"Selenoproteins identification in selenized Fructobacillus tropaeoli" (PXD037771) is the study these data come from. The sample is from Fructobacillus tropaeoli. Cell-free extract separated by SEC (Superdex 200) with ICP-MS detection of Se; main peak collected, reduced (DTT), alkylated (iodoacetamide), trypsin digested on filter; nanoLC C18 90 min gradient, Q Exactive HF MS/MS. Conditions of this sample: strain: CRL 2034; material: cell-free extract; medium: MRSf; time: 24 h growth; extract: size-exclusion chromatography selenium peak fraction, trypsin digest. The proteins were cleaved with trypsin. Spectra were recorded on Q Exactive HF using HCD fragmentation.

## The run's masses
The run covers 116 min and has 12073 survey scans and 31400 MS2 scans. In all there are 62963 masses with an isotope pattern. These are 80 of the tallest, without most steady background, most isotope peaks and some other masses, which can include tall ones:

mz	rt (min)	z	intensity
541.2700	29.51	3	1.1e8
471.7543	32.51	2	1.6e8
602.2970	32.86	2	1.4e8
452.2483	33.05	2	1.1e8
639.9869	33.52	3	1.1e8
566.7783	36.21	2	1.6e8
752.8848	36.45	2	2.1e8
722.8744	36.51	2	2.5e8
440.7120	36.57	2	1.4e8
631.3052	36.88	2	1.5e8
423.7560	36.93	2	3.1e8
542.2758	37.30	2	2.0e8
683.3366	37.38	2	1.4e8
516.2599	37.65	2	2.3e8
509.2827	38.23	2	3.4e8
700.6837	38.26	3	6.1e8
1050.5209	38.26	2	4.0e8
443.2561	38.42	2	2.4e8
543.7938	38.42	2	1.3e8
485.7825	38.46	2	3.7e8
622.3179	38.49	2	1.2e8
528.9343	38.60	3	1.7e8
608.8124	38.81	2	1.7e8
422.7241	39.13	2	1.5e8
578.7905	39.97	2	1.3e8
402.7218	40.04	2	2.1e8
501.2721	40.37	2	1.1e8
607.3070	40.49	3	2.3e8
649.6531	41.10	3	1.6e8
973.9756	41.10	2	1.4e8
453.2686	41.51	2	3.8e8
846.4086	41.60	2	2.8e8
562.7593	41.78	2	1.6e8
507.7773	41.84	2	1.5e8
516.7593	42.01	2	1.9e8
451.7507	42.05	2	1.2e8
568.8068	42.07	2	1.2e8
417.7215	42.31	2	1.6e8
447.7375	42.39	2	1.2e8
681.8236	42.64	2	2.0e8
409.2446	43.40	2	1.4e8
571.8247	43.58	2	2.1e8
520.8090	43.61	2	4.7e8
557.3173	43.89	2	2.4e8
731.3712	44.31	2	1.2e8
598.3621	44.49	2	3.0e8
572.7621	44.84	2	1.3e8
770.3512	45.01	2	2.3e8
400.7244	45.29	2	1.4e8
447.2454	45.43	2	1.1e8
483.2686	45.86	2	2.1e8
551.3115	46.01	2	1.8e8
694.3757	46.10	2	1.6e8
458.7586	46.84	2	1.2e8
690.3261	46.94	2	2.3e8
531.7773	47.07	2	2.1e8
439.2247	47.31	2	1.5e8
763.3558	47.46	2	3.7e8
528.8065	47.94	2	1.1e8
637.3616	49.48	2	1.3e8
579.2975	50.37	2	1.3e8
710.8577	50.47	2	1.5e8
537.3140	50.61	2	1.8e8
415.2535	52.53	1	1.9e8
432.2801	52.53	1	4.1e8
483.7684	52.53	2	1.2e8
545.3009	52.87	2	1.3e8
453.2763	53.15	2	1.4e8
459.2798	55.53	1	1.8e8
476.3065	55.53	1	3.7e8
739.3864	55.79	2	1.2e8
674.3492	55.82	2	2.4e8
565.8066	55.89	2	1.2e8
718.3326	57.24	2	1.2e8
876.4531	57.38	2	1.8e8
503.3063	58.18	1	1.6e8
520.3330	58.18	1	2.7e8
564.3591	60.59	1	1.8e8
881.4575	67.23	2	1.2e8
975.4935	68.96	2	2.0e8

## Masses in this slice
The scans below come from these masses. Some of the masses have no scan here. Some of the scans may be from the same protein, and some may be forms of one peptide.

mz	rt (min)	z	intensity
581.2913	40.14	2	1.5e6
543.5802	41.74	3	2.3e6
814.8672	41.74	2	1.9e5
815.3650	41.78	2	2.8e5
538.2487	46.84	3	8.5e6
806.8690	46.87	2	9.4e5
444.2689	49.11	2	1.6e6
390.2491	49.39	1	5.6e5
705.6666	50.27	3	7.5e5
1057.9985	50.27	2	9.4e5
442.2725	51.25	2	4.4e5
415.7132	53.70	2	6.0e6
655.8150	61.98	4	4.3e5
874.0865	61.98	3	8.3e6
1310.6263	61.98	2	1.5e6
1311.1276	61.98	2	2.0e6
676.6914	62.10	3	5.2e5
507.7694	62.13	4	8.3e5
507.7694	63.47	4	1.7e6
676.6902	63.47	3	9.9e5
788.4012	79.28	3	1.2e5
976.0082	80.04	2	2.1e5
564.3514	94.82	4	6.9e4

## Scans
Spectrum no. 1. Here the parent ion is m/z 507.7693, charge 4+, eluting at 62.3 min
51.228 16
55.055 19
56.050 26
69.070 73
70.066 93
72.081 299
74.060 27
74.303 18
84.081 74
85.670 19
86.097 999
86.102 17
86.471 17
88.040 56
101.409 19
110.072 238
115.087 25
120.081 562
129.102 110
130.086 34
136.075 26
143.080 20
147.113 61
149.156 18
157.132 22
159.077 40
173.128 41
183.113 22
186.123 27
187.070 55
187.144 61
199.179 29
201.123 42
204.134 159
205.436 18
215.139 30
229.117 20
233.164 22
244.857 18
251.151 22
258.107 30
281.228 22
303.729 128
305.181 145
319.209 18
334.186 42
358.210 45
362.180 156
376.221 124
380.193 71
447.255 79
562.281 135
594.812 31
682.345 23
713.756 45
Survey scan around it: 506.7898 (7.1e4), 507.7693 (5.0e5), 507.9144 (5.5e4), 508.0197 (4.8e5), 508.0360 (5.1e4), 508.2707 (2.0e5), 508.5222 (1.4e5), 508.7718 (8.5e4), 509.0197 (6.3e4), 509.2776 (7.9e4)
Labelled peaks:
147.113: y1 +K
74.060: y1²⁺
204.134: y2 +G
305.181: y3 +T
376.221: y4 +A
447.255: y5 +A
562.281: y6 +D
380.193: b3 +EIH
129.102: y1-H2O
130.086: y1-NH3
186.123: y2-H2O
358.210: y4-H2O
362.180: b3-H2O
594.812: b10-H2O²⁺
215.139: a2
115.087: int. AA-CO
143.080: int. AA
159.077: int. TG
187.070: int. DA
201.123: int. ID-CO
229.117: int. ID
251.151: int. IH
258.107: int. DAA
70.066: P immonium
72.081: V immonium
84.081: K-NH3 immonium
86.097: L/I immonium
88.040: D immonium
110.072: H immonium
120.081: F immonium
136.075: Y immonium
Leading candidate: EIHPDYRPVVFIDAATGK
Certainty: good
Source protein: Large ribosomal subunit protein bL31B (rpmE2, A0A3F3HBW7)

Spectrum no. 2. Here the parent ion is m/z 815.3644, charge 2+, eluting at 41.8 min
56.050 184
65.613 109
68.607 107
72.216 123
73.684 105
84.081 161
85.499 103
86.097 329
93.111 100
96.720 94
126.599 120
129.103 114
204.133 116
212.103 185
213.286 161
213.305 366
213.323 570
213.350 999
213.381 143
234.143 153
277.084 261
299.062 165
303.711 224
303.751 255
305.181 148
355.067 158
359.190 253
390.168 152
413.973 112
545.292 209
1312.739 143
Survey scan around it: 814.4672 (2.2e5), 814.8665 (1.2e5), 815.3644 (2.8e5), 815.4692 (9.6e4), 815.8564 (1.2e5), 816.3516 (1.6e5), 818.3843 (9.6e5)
Labelled peaks:
204.133: y2 +GK
305.181: y3 +T
277.084: b2 +M[+15.9949]E
390.168: b3 +I
129.103: y1-H2O
84.081: K-NH3 immonium
86.097: L/I immonium
Leading candidate: M[+15.9949]EITSDSHPFYTGK via the M+1 peak
Certainty: tentative
Source protein: Large ribosomal subunit protein bL31B (rpmE2, A0A3F3HBW7), if the peptide is right

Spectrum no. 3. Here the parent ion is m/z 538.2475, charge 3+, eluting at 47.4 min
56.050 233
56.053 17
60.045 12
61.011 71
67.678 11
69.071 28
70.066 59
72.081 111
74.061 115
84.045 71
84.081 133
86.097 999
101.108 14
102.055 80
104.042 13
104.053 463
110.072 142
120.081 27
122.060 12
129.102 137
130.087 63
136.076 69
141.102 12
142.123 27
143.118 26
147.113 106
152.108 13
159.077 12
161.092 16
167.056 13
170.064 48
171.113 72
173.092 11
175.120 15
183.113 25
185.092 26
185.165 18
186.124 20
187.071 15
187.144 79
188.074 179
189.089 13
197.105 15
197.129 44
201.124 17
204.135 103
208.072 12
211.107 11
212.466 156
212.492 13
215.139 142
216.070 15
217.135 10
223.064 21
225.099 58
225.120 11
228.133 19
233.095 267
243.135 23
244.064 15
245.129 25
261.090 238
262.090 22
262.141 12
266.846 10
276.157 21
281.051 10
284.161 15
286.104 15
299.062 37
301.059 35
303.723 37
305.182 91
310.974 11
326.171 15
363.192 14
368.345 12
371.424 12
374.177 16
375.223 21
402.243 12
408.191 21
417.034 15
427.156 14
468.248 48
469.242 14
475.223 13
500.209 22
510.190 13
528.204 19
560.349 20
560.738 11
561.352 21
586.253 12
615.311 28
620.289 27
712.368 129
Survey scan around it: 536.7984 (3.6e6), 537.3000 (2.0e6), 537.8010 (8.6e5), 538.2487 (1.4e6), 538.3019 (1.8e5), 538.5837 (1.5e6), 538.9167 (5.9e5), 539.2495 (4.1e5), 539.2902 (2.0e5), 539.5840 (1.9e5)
Labelled peaks:
147.113: y1 +K
74.061: y1²⁺
204.135: y2 +G
305.182: y3 +T
468.248: y4 +Y
615.311: y5 +F
712.368: y6 +P
620.289: y11²⁺
261.090: b2 +ME
374.177: b3 +I
475.223: b4 +T
129.102: y1-H2O
130.087: y1-NH3
186.124: y2-H2O
233.095: a2
159.077: int. TG
161.092: int. TS-CO
187.144: int. IT-CO
189.089: int. TS
197.105: int. SH-CO
197.129: int. IT-H2O
215.139: int. IT
217.135: int. PF-CO
225.099: int. SH
243.135: int. EI
245.129: int. PF
408.191: int. PFY
427.156: int. SDSH
60.045: S immonium
70.066: P immonium
84.045: E-H2O immonium
84.081: K-NH3 immonium
86.097: L/I immonium
101.108: K immonium
102.055: E immonium
104.053: M immonium
110.072: H immonium
120.081: F immonium
136.076: Y immonium
Leading candidate: MEITSDSHPFYTGK
Certainty: firm
Source protein: Large ribosomal subunit protein bL31B (rpmE2, A0A3F3HBW7)

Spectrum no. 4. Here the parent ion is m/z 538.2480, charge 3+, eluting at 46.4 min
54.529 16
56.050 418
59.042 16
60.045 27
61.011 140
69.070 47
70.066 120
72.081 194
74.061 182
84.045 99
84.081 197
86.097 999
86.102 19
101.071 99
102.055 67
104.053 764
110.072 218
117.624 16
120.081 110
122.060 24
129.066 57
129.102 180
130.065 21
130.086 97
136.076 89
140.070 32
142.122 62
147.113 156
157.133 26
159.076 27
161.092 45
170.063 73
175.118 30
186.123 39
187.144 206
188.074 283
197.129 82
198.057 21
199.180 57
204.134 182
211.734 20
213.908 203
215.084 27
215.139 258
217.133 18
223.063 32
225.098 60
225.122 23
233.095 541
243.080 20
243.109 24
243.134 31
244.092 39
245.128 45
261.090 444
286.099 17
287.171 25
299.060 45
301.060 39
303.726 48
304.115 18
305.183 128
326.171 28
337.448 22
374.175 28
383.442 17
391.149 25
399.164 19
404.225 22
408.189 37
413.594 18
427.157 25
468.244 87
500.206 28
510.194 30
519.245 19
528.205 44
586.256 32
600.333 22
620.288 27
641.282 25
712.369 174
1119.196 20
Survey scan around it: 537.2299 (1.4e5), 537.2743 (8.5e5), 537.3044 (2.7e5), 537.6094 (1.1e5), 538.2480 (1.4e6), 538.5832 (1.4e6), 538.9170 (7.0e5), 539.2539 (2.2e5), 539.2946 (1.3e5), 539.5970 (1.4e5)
The same precursor as scan 3. Recurring here: scan 3's b3, y1, y1²⁺, y2, y3, y4, y6 and y11²⁺.
Labelled peaks:
147.113: y1 +K
74.061: y1²⁺
204.134: y2 +G
305.183: y3 +T
468.244: y4 +Y
712.369: y6 +PF
620.288: y11²⁺
261.090: b2 +ME
374.175: b3 +I
129.102: y1-H2O
130.086: y1-NH3
186.123: y2-H2O
287.171: y3-H2O
243.080: b2-H2O
233.095: a2
159.076: int. TG
187.144: int. IT-CO
197.129: int. IT-H2O
215.139: int. IT
217.133: int. PF-CO
225.098: int. SH
225.122: int. EI-H2O
243.134: int. EI
245.128: int. PF
304.115: int. TSD
391.149: int. TSDS
408.189: int. PFY
427.157: int. SDSH
60.045: S immonium
70.066: P immonium
84.045: E-H2O immonium
84.081: K-NH3 immonium
86.097: L/I immonium
102.055: E immonium
104.053: M immonium
110.072: H immonium
120.081: F immonium
136.076: Y immonium
Leading candidate: MEITSDSHPFYTGK
Certainty: firm
Source protein: Large ribosomal subunit protein bL31B (rpmE2, A0A3F3HBW7)

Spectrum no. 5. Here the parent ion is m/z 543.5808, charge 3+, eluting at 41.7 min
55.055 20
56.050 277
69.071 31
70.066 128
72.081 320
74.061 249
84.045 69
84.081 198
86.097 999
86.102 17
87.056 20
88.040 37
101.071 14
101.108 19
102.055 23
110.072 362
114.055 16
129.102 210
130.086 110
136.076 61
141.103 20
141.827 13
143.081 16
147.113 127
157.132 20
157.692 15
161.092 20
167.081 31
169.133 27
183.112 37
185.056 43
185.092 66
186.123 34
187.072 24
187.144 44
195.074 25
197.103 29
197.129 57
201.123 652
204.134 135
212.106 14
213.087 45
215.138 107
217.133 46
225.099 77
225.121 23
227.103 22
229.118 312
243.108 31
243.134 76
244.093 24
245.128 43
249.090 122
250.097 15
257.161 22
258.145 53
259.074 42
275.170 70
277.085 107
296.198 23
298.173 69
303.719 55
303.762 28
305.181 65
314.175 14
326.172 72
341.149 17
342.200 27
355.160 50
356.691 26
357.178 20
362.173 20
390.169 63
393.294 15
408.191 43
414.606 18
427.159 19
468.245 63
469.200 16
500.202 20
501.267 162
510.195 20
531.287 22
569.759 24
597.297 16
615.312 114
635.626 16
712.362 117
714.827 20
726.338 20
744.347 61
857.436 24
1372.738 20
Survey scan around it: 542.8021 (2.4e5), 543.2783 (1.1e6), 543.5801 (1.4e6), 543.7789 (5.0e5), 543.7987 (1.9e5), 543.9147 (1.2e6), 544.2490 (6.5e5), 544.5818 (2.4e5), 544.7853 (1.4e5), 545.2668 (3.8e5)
Relative to scan 4, the neutral mass is about 16.00 Da heavier. The peaks in common include scan 4's y1, y1²⁺, y2, y3, y4 and y6. Moved by the same mass: scan 4's b2 to 277.085, b3 to 390.169.
Labelled peaks:
147.113: y1 +K
74.061: y1²⁺
204.134: y2 +G
305.181: y3 +T
468.245: y4 +Y
615.312: y5 +F
712.362: y6 +P
356.691: y6²⁺
569.759: y10²⁺
277.085: b2 +M[+15.9949]E
390.169: b3 +I
129.102: y1-H2O
130.086: y1-NH3
186.123: y2-H2O
597.297: y5-H2O
213.087: b2-CH4SO
259.074: b2-H2O
326.172: b3-CH4SO
249.090: a2
362.173: a3
187.144: int. IT-CO
197.103: int. SH-CO
197.129: int. IT-H2O
215.138: int. IT
217.133: int. PF-CO
225.099: int. SH
225.121: int. EI-H2O
243.134: int. EI
245.128: int. PF
408.191: int. PFY
427.159: int. SDSH
70.066: P immonium
84.045: E-H2O immonium
84.081: K-NH3 immonium
86.097: L/I immonium
88.040: D immonium
101.108: K immonium
102.055: E immonium
110.072: H immonium
136.076: Y immonium
Leading candidate: M[+15.9949]EITSDSHPFYTGK
Certainty: firm
Source protein: Large ribosomal subunit protein bL31B (rpmE2, A0A3F3HBW7)
Further peaks fit a co-eluting peptide: DLIENPEQK (2+, m/z 543.28): b2 229.118, y2 275.170, b3 342.200, y4 501.267, y6 744.347, y7 857.436

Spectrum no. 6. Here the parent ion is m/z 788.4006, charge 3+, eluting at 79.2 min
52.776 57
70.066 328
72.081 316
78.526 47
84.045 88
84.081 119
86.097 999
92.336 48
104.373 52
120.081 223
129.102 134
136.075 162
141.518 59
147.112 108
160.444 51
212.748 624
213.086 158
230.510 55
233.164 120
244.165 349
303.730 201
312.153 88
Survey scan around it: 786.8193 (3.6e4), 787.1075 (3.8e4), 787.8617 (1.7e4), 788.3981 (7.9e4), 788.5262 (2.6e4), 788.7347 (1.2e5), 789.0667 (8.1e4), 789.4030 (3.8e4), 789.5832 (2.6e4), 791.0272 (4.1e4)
Labelled peaks: no ion series assigned
Leading candidate: no reliable match

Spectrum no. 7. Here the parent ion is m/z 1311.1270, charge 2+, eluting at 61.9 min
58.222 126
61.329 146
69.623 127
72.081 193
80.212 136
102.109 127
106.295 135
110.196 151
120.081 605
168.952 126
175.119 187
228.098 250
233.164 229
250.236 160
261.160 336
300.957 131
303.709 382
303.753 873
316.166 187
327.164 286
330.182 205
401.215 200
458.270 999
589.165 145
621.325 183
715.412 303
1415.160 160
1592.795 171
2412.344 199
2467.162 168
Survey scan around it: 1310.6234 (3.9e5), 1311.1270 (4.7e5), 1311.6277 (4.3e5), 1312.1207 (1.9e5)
Labelled peaks:
175.119: y1 +R
458.270: y4 +PSV
621.325: y5 +Y
261.160: b2 +FL
330.182: b3-H2O
401.215: b4-H2O
233.164: a2
72.081: V immonium
120.081: F immonium
Leading candidate: FLSASVVATDTTTDFEGQEYPSVR via the M+1 peak
Certainty: tentative
Source protein: Large ribosomal subunit protein bL31B (rpmE2, A0A3F3HBW7), if the peptide is right

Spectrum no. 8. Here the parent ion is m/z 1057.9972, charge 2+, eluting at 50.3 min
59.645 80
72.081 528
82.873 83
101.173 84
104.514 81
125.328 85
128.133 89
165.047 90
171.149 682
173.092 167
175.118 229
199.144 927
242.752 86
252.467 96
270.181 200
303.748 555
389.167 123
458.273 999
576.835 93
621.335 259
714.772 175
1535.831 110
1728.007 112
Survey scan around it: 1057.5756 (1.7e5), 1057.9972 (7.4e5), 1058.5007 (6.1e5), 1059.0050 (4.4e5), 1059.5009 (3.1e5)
Labelled peaks:
175.118: y1 +R
458.273: y4 +PSV
621.335: y5 +Y
199.144: b2 +VV
270.181: b3 +A
171.149: a2
173.092: int. AT
389.167: int. ATDT
72.081: V immonium
Leading candidate: VVATDTTTDFEGQEYPSVR
Certainty: good
Source protein: Large ribosomal subunit protein bL31B (rpmE2, A0A3F3HBW7)

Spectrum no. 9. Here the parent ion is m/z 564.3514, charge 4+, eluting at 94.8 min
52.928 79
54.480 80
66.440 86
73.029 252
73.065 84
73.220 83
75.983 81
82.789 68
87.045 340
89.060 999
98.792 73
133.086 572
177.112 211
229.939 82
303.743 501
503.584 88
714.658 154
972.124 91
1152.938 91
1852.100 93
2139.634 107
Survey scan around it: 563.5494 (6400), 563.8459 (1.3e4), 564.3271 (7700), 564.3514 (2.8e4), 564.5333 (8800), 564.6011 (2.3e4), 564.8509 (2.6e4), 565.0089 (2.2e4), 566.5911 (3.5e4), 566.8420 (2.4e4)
Labelled peaks: no ion series assigned
Leading candidate: unknown

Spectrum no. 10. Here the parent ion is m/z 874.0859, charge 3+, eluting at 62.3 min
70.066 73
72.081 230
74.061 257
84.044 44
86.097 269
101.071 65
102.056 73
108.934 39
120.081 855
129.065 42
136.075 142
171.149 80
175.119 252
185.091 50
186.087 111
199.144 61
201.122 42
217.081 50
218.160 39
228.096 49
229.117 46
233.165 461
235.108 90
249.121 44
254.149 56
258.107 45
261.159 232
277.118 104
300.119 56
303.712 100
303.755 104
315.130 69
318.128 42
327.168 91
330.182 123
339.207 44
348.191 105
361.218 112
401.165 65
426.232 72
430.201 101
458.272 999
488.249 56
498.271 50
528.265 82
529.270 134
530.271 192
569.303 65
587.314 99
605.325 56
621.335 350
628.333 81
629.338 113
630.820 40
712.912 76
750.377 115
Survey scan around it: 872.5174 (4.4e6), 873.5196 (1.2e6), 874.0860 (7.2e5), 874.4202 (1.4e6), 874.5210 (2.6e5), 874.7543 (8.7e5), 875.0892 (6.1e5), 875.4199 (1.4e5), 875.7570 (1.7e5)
Against scan 8, this peptide measures about 505.26 Da heavier. Recurring here: scan 8's y1, y4 and y5.
Labelled peaks:
175.119: y1 +R
361.218: y3 +SV
458.272: y4 +P
621.335: y5 +Y
750.377: y6 +E
261.159: b2 +FL
348.191: b3 +S
605.325: b6 +ASV
330.182: b3-H2O
488.249: b5-H2O
587.314: b6-H2O
233.165: a2
171.149: int. VV-CO
185.091: int. PS
186.087: int. GQ
199.144: int. VV
201.122: int. LS
217.081: int. TD
249.121: int. FE-CO
258.107: int. QE
277.118: int. FE
300.119: int. TDT-H2O
315.130: int. EGQ
318.128: int. TDT
70.066: P immonium
72.081: V immonium
74.061: T immonium
84.044: E-H2O immonium
86.097: L/I immonium
101.071: Q immonium
102.056: E immonium
120.081: F immonium
136.075: Y immonium
Leading candidate: FLSASVVATDTTTDFEGQEYPSVR
Certainty: good
Source protein: Large ribosomal subunit protein bL31B (rpmE2, A0A3F3HBW7)

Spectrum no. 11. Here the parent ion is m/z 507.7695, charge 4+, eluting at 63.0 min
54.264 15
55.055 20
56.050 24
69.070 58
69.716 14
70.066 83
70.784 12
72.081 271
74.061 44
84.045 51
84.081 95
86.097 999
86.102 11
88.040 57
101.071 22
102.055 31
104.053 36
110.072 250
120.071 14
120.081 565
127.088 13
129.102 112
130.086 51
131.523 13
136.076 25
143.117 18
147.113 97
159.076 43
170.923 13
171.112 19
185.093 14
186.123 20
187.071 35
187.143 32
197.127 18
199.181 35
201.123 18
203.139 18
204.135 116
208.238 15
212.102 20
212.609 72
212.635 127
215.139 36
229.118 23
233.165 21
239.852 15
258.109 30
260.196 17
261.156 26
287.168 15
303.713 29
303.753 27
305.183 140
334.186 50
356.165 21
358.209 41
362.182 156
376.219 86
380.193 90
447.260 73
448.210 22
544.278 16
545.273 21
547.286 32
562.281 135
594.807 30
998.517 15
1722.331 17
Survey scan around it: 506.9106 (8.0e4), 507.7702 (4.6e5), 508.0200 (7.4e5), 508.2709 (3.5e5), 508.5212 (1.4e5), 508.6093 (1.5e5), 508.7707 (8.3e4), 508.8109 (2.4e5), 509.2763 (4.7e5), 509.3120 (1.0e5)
The same precursor as scan 1. The peaks in common include that scan's b3, y1, y1²⁺, y2, y3, y4, y5 and y6.
Labelled peaks:
147.113: y1 +K
74.061: y1²⁺
204.135: y2 +G
305.183: y3 +T
376.219: y4 +A
447.260: y5 +A
562.281: y6 +D
380.193: b3 +EIH
129.102: y1-H2O
130.086: y1-NH3
186.123: y2-H2O
287.168: y3-H2O
358.209: y4-H2O
544.278: y6-H2O
362.182: b3-H2O
545.273: b9-H2O²⁺
594.807: b10-H2O²⁺
102.055: a1
215.139: a2
159.076: int. TG
187.071: int. DA
197.127: int. PV
201.123: int. ID-CO
229.118: int. ID
258.109: int. DAA
70.066: P immonium
72.081: V immonium
84.045: E-H2O immonium
84.081: K-NH3 immonium
86.097: L/I immonium
88.040: D immonium
110.072: H immonium
120.081: F immonium
136.076: Y immonium
Leading candidate: EIHPDYRPVVFIDAATGK
Certainty: good
Source protein: Large ribosomal subunit protein bL31B (rpmE2, A0A3F3HBW7)

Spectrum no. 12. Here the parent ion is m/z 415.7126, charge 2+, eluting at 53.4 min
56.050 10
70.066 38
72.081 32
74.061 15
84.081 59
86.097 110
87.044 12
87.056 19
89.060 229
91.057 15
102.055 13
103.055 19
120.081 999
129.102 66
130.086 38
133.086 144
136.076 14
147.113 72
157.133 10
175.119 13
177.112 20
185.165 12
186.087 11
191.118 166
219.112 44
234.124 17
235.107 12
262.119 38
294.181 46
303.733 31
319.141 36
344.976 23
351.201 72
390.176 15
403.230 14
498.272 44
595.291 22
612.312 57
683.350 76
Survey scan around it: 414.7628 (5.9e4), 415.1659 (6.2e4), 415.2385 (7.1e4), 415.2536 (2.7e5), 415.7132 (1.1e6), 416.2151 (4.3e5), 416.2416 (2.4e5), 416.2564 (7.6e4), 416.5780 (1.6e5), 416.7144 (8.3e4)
Labelled peaks:
147.113: y1 +K
294.181: y2 +F
351.201: y3 +G
498.272: y4 +F
612.312: y5 +N
683.350: y6 +A
219.112: b2 +FA
129.102: y1-H2O
130.086: y1-NH3
595.291: y5-NH3
191.118: a2
186.087: int. AN
234.124: int. NF-CO
262.119: int. NF
319.141: int. NFG
390.176: int. ANFG
84.081: K-NH3 immonium
87.056: N immonium
120.081: F immonium
Leading candidate: FANFGFK
Certainty: firm
Source protein: Large ribosomal subunit protein bL31B (rpmE2, A0A3F3HBW7)

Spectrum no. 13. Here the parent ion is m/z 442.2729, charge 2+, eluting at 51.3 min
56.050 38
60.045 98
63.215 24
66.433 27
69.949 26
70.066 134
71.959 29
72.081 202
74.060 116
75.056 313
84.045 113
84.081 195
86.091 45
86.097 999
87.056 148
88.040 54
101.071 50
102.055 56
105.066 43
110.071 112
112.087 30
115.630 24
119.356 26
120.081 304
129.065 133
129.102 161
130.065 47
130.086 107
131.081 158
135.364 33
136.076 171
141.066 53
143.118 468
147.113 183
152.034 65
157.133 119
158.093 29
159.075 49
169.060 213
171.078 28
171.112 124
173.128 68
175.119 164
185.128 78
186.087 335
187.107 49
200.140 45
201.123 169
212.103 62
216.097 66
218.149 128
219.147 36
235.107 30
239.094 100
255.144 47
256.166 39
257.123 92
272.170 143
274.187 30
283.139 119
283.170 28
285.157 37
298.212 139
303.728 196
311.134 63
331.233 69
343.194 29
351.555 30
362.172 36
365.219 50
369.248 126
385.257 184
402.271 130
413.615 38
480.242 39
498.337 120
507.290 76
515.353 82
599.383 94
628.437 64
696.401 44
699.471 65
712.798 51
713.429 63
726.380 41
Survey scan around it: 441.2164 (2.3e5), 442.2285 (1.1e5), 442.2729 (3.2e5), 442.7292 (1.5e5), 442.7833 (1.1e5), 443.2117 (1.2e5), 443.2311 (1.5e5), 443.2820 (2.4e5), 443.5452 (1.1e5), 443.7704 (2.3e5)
Labelled peaks:
175.119: y1 +R
272.170: y2 +P
385.257: y3 +L
498.337: y4 +I
599.383: y5 +T
713.429: y6 +N
171.112: b2 +GL
285.157: b3 +N
158.093: y1-NH3
255.144: y2-NH3
696.401: y6-NH3
143.118: a2
70.066: P immonium
74.060: T immonium
86.097: L/I immonium
87.056: N immonium
112.087: R-NH3 immonium
Leading candidate: GLNTILPR
Certainty: firm
Source protein: tRNA pseudouridine synthase A (truA, A0A3F3H3M4)
Further peaks fit a co-eluting peptide: GQALLALAK (2+, m/z 442.78): y1 147.113, b2 186.087, y2 218.149, b3 257.123, y3 331.233, y4 402.271, y5 515.353, y6 628.437, y7 699.471

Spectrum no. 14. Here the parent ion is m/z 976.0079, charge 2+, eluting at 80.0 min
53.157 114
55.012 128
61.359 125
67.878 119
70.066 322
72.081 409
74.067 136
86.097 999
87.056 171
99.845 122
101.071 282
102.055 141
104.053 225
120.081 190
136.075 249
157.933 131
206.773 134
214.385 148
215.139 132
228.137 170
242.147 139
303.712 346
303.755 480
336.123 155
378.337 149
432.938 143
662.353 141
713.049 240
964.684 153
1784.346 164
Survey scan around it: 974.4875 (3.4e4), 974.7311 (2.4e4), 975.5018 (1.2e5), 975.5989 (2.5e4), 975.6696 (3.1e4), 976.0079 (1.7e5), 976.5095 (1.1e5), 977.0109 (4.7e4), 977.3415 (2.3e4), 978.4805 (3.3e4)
Labelled peaks: no ion series assigned
Leading candidate: unassigned

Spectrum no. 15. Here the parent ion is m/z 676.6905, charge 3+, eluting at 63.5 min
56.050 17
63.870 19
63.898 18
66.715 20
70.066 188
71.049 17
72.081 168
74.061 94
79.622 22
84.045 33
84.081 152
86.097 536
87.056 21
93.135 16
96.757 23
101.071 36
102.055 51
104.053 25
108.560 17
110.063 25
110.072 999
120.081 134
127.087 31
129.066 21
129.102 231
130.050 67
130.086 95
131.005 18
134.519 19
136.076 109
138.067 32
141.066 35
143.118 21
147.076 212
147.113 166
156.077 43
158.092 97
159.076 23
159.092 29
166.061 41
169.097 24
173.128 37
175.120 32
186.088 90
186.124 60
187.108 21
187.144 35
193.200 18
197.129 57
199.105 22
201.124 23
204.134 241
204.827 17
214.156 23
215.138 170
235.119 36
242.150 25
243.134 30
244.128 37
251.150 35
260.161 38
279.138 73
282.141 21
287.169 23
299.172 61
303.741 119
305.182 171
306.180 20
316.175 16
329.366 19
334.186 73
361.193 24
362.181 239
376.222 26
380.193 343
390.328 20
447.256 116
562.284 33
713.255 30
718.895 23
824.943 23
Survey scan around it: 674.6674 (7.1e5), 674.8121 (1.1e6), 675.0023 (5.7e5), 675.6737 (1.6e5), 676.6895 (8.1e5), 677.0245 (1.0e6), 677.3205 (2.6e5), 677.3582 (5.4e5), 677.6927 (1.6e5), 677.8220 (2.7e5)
Same neutral mass as scan 11, at another charge and at about the same time. The peaks in common include scan 11's b3, y1, y1²⁺, y2, y3, y4, y5 and y6.
Labelled peaks:
147.113: y1 +K
74.061: y1²⁺
204.134: y2 +G
305.182: y3 +T
376.222: y4 +A
447.256: y5 +A
562.284: y6 +D
718.895: y13²⁺
824.943: y15²⁺ +PD
243.134: b2 +EI
380.193: b3 +H
129.102: y1-H2O
130.086: y1-NH3
186.124: y2-H2O
187.108: y2-NH3
287.169: y3-H2O
362.181: b3-H2O
102.055: a1
215.138: a2
141.066: int. TG-H2O
159.076: int. TG
197.129: int. PV
235.119: int. HP
244.128: int. AAT
251.150: int. IH
70.066: P immonium
72.081: V immonium
84.045: E-H2O immonium
84.081: K-NH3 immonium
86.097: L/I immonium
110.072: H immonium
120.081: F immonium
136.076: Y immonium
Leading candidate: EIHPDYRPVVFIDAATGK
Certainty: firm
Source protein: Large ribosomal subunit protein bL31B (rpmE2, A0A3F3HBW7)

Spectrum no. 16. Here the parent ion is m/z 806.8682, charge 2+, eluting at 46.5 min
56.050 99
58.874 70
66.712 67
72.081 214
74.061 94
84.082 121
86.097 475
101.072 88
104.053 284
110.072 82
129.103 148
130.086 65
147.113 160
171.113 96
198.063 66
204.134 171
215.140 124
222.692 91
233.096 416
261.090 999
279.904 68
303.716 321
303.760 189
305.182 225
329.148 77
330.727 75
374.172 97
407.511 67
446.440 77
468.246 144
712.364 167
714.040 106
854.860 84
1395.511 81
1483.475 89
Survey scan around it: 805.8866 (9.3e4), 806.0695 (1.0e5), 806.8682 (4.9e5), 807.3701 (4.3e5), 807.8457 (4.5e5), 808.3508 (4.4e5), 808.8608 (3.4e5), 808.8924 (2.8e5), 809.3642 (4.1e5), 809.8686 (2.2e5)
Same neutral mass as scan 4, at another charge and at about the same time. Recurring here: scan 4's b2, b3, y1, y2, y3, y4 and y6.
Labelled peaks:
147.113: y1 +K
204.134: y2 +G
305.182: y3 +T
468.246: y4 +Y
712.364: y6 +PF
261.090: b2 +ME
374.172: b3 +I
129.103: y1-H2O
130.086: y1-NH3
233.096: a2
215.140: int. IT
74.061: T immonium
84.082: K-NH3 immonium
86.097: L/I immonium
104.053: M immonium
110.072: H immonium
Leading candidate: MEITSDSHPFYTGK
Certainty: firm
Source protein: Large ribosomal subunit protein bL31B (rpmE2, A0A3F3HBW7)

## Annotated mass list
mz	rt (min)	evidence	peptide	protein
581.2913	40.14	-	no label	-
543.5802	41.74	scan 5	M[+15.9949]EITSDSHPFYTGK	rpmE2
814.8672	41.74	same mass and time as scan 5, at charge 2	M[+15.9949]EITSDSHPFYTGK	rpmE2
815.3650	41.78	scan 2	M[+15.9949]EITSDSHPFYTGK via the M+1 peak (uncertain)	rpmE2, if the peptide is right
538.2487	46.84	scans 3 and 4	MEITSDSHPFYTGK	rpmE2
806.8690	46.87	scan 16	MEITSDSHPFYTGK	rpmE2
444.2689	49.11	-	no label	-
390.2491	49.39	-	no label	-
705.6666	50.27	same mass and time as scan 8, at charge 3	VVATDTTTDFEGQEYPSVR	rpmE2
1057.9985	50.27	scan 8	VVATDTTTDFEGQEYPSVR	rpmE2
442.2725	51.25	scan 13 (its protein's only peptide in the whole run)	GLNTILPR	truA (rests on one peptide)
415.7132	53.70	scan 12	FANFGFK	rpmE2
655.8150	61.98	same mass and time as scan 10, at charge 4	FLSASVVATDTTTDFEGQEYPSVR	rpmE2
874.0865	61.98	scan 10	FLSASVVATDTTTDFEGQEYPSVR	rpmE2
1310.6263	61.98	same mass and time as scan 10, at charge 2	FLSASVVATDTTTDFEGQEYPSVR	rpmE2
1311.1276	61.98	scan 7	FLSASVVATDTTTDFEGQEYPSVR via the M+1 peak (uncertain)	rpmE2, if the peptide is right
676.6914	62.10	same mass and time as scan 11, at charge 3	EIHPDYRPVVFIDAATGK	rpmE2
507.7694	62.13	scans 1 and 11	EIHPDYRPVVFIDAATGK	rpmE2
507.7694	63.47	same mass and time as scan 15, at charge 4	EIHPDYRPVVFIDAATGK	rpmE2
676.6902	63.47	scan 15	EIHPDYRPVVFIDAATGK	rpmE2
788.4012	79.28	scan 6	no label	-
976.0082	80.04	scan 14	no label	-
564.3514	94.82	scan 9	no label	-

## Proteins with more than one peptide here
- Scans 1, 3, 4, 5, 8, 10, 11, 12, 15 and 16: 5 peptides of Large ribosomal subunit protein bL31B (rpmE2, A0A3F3HBW7). These scans cover residues 4-21, 23-60 and 77-83 of its 86 residues. Scans 2 and 7 may belong here too.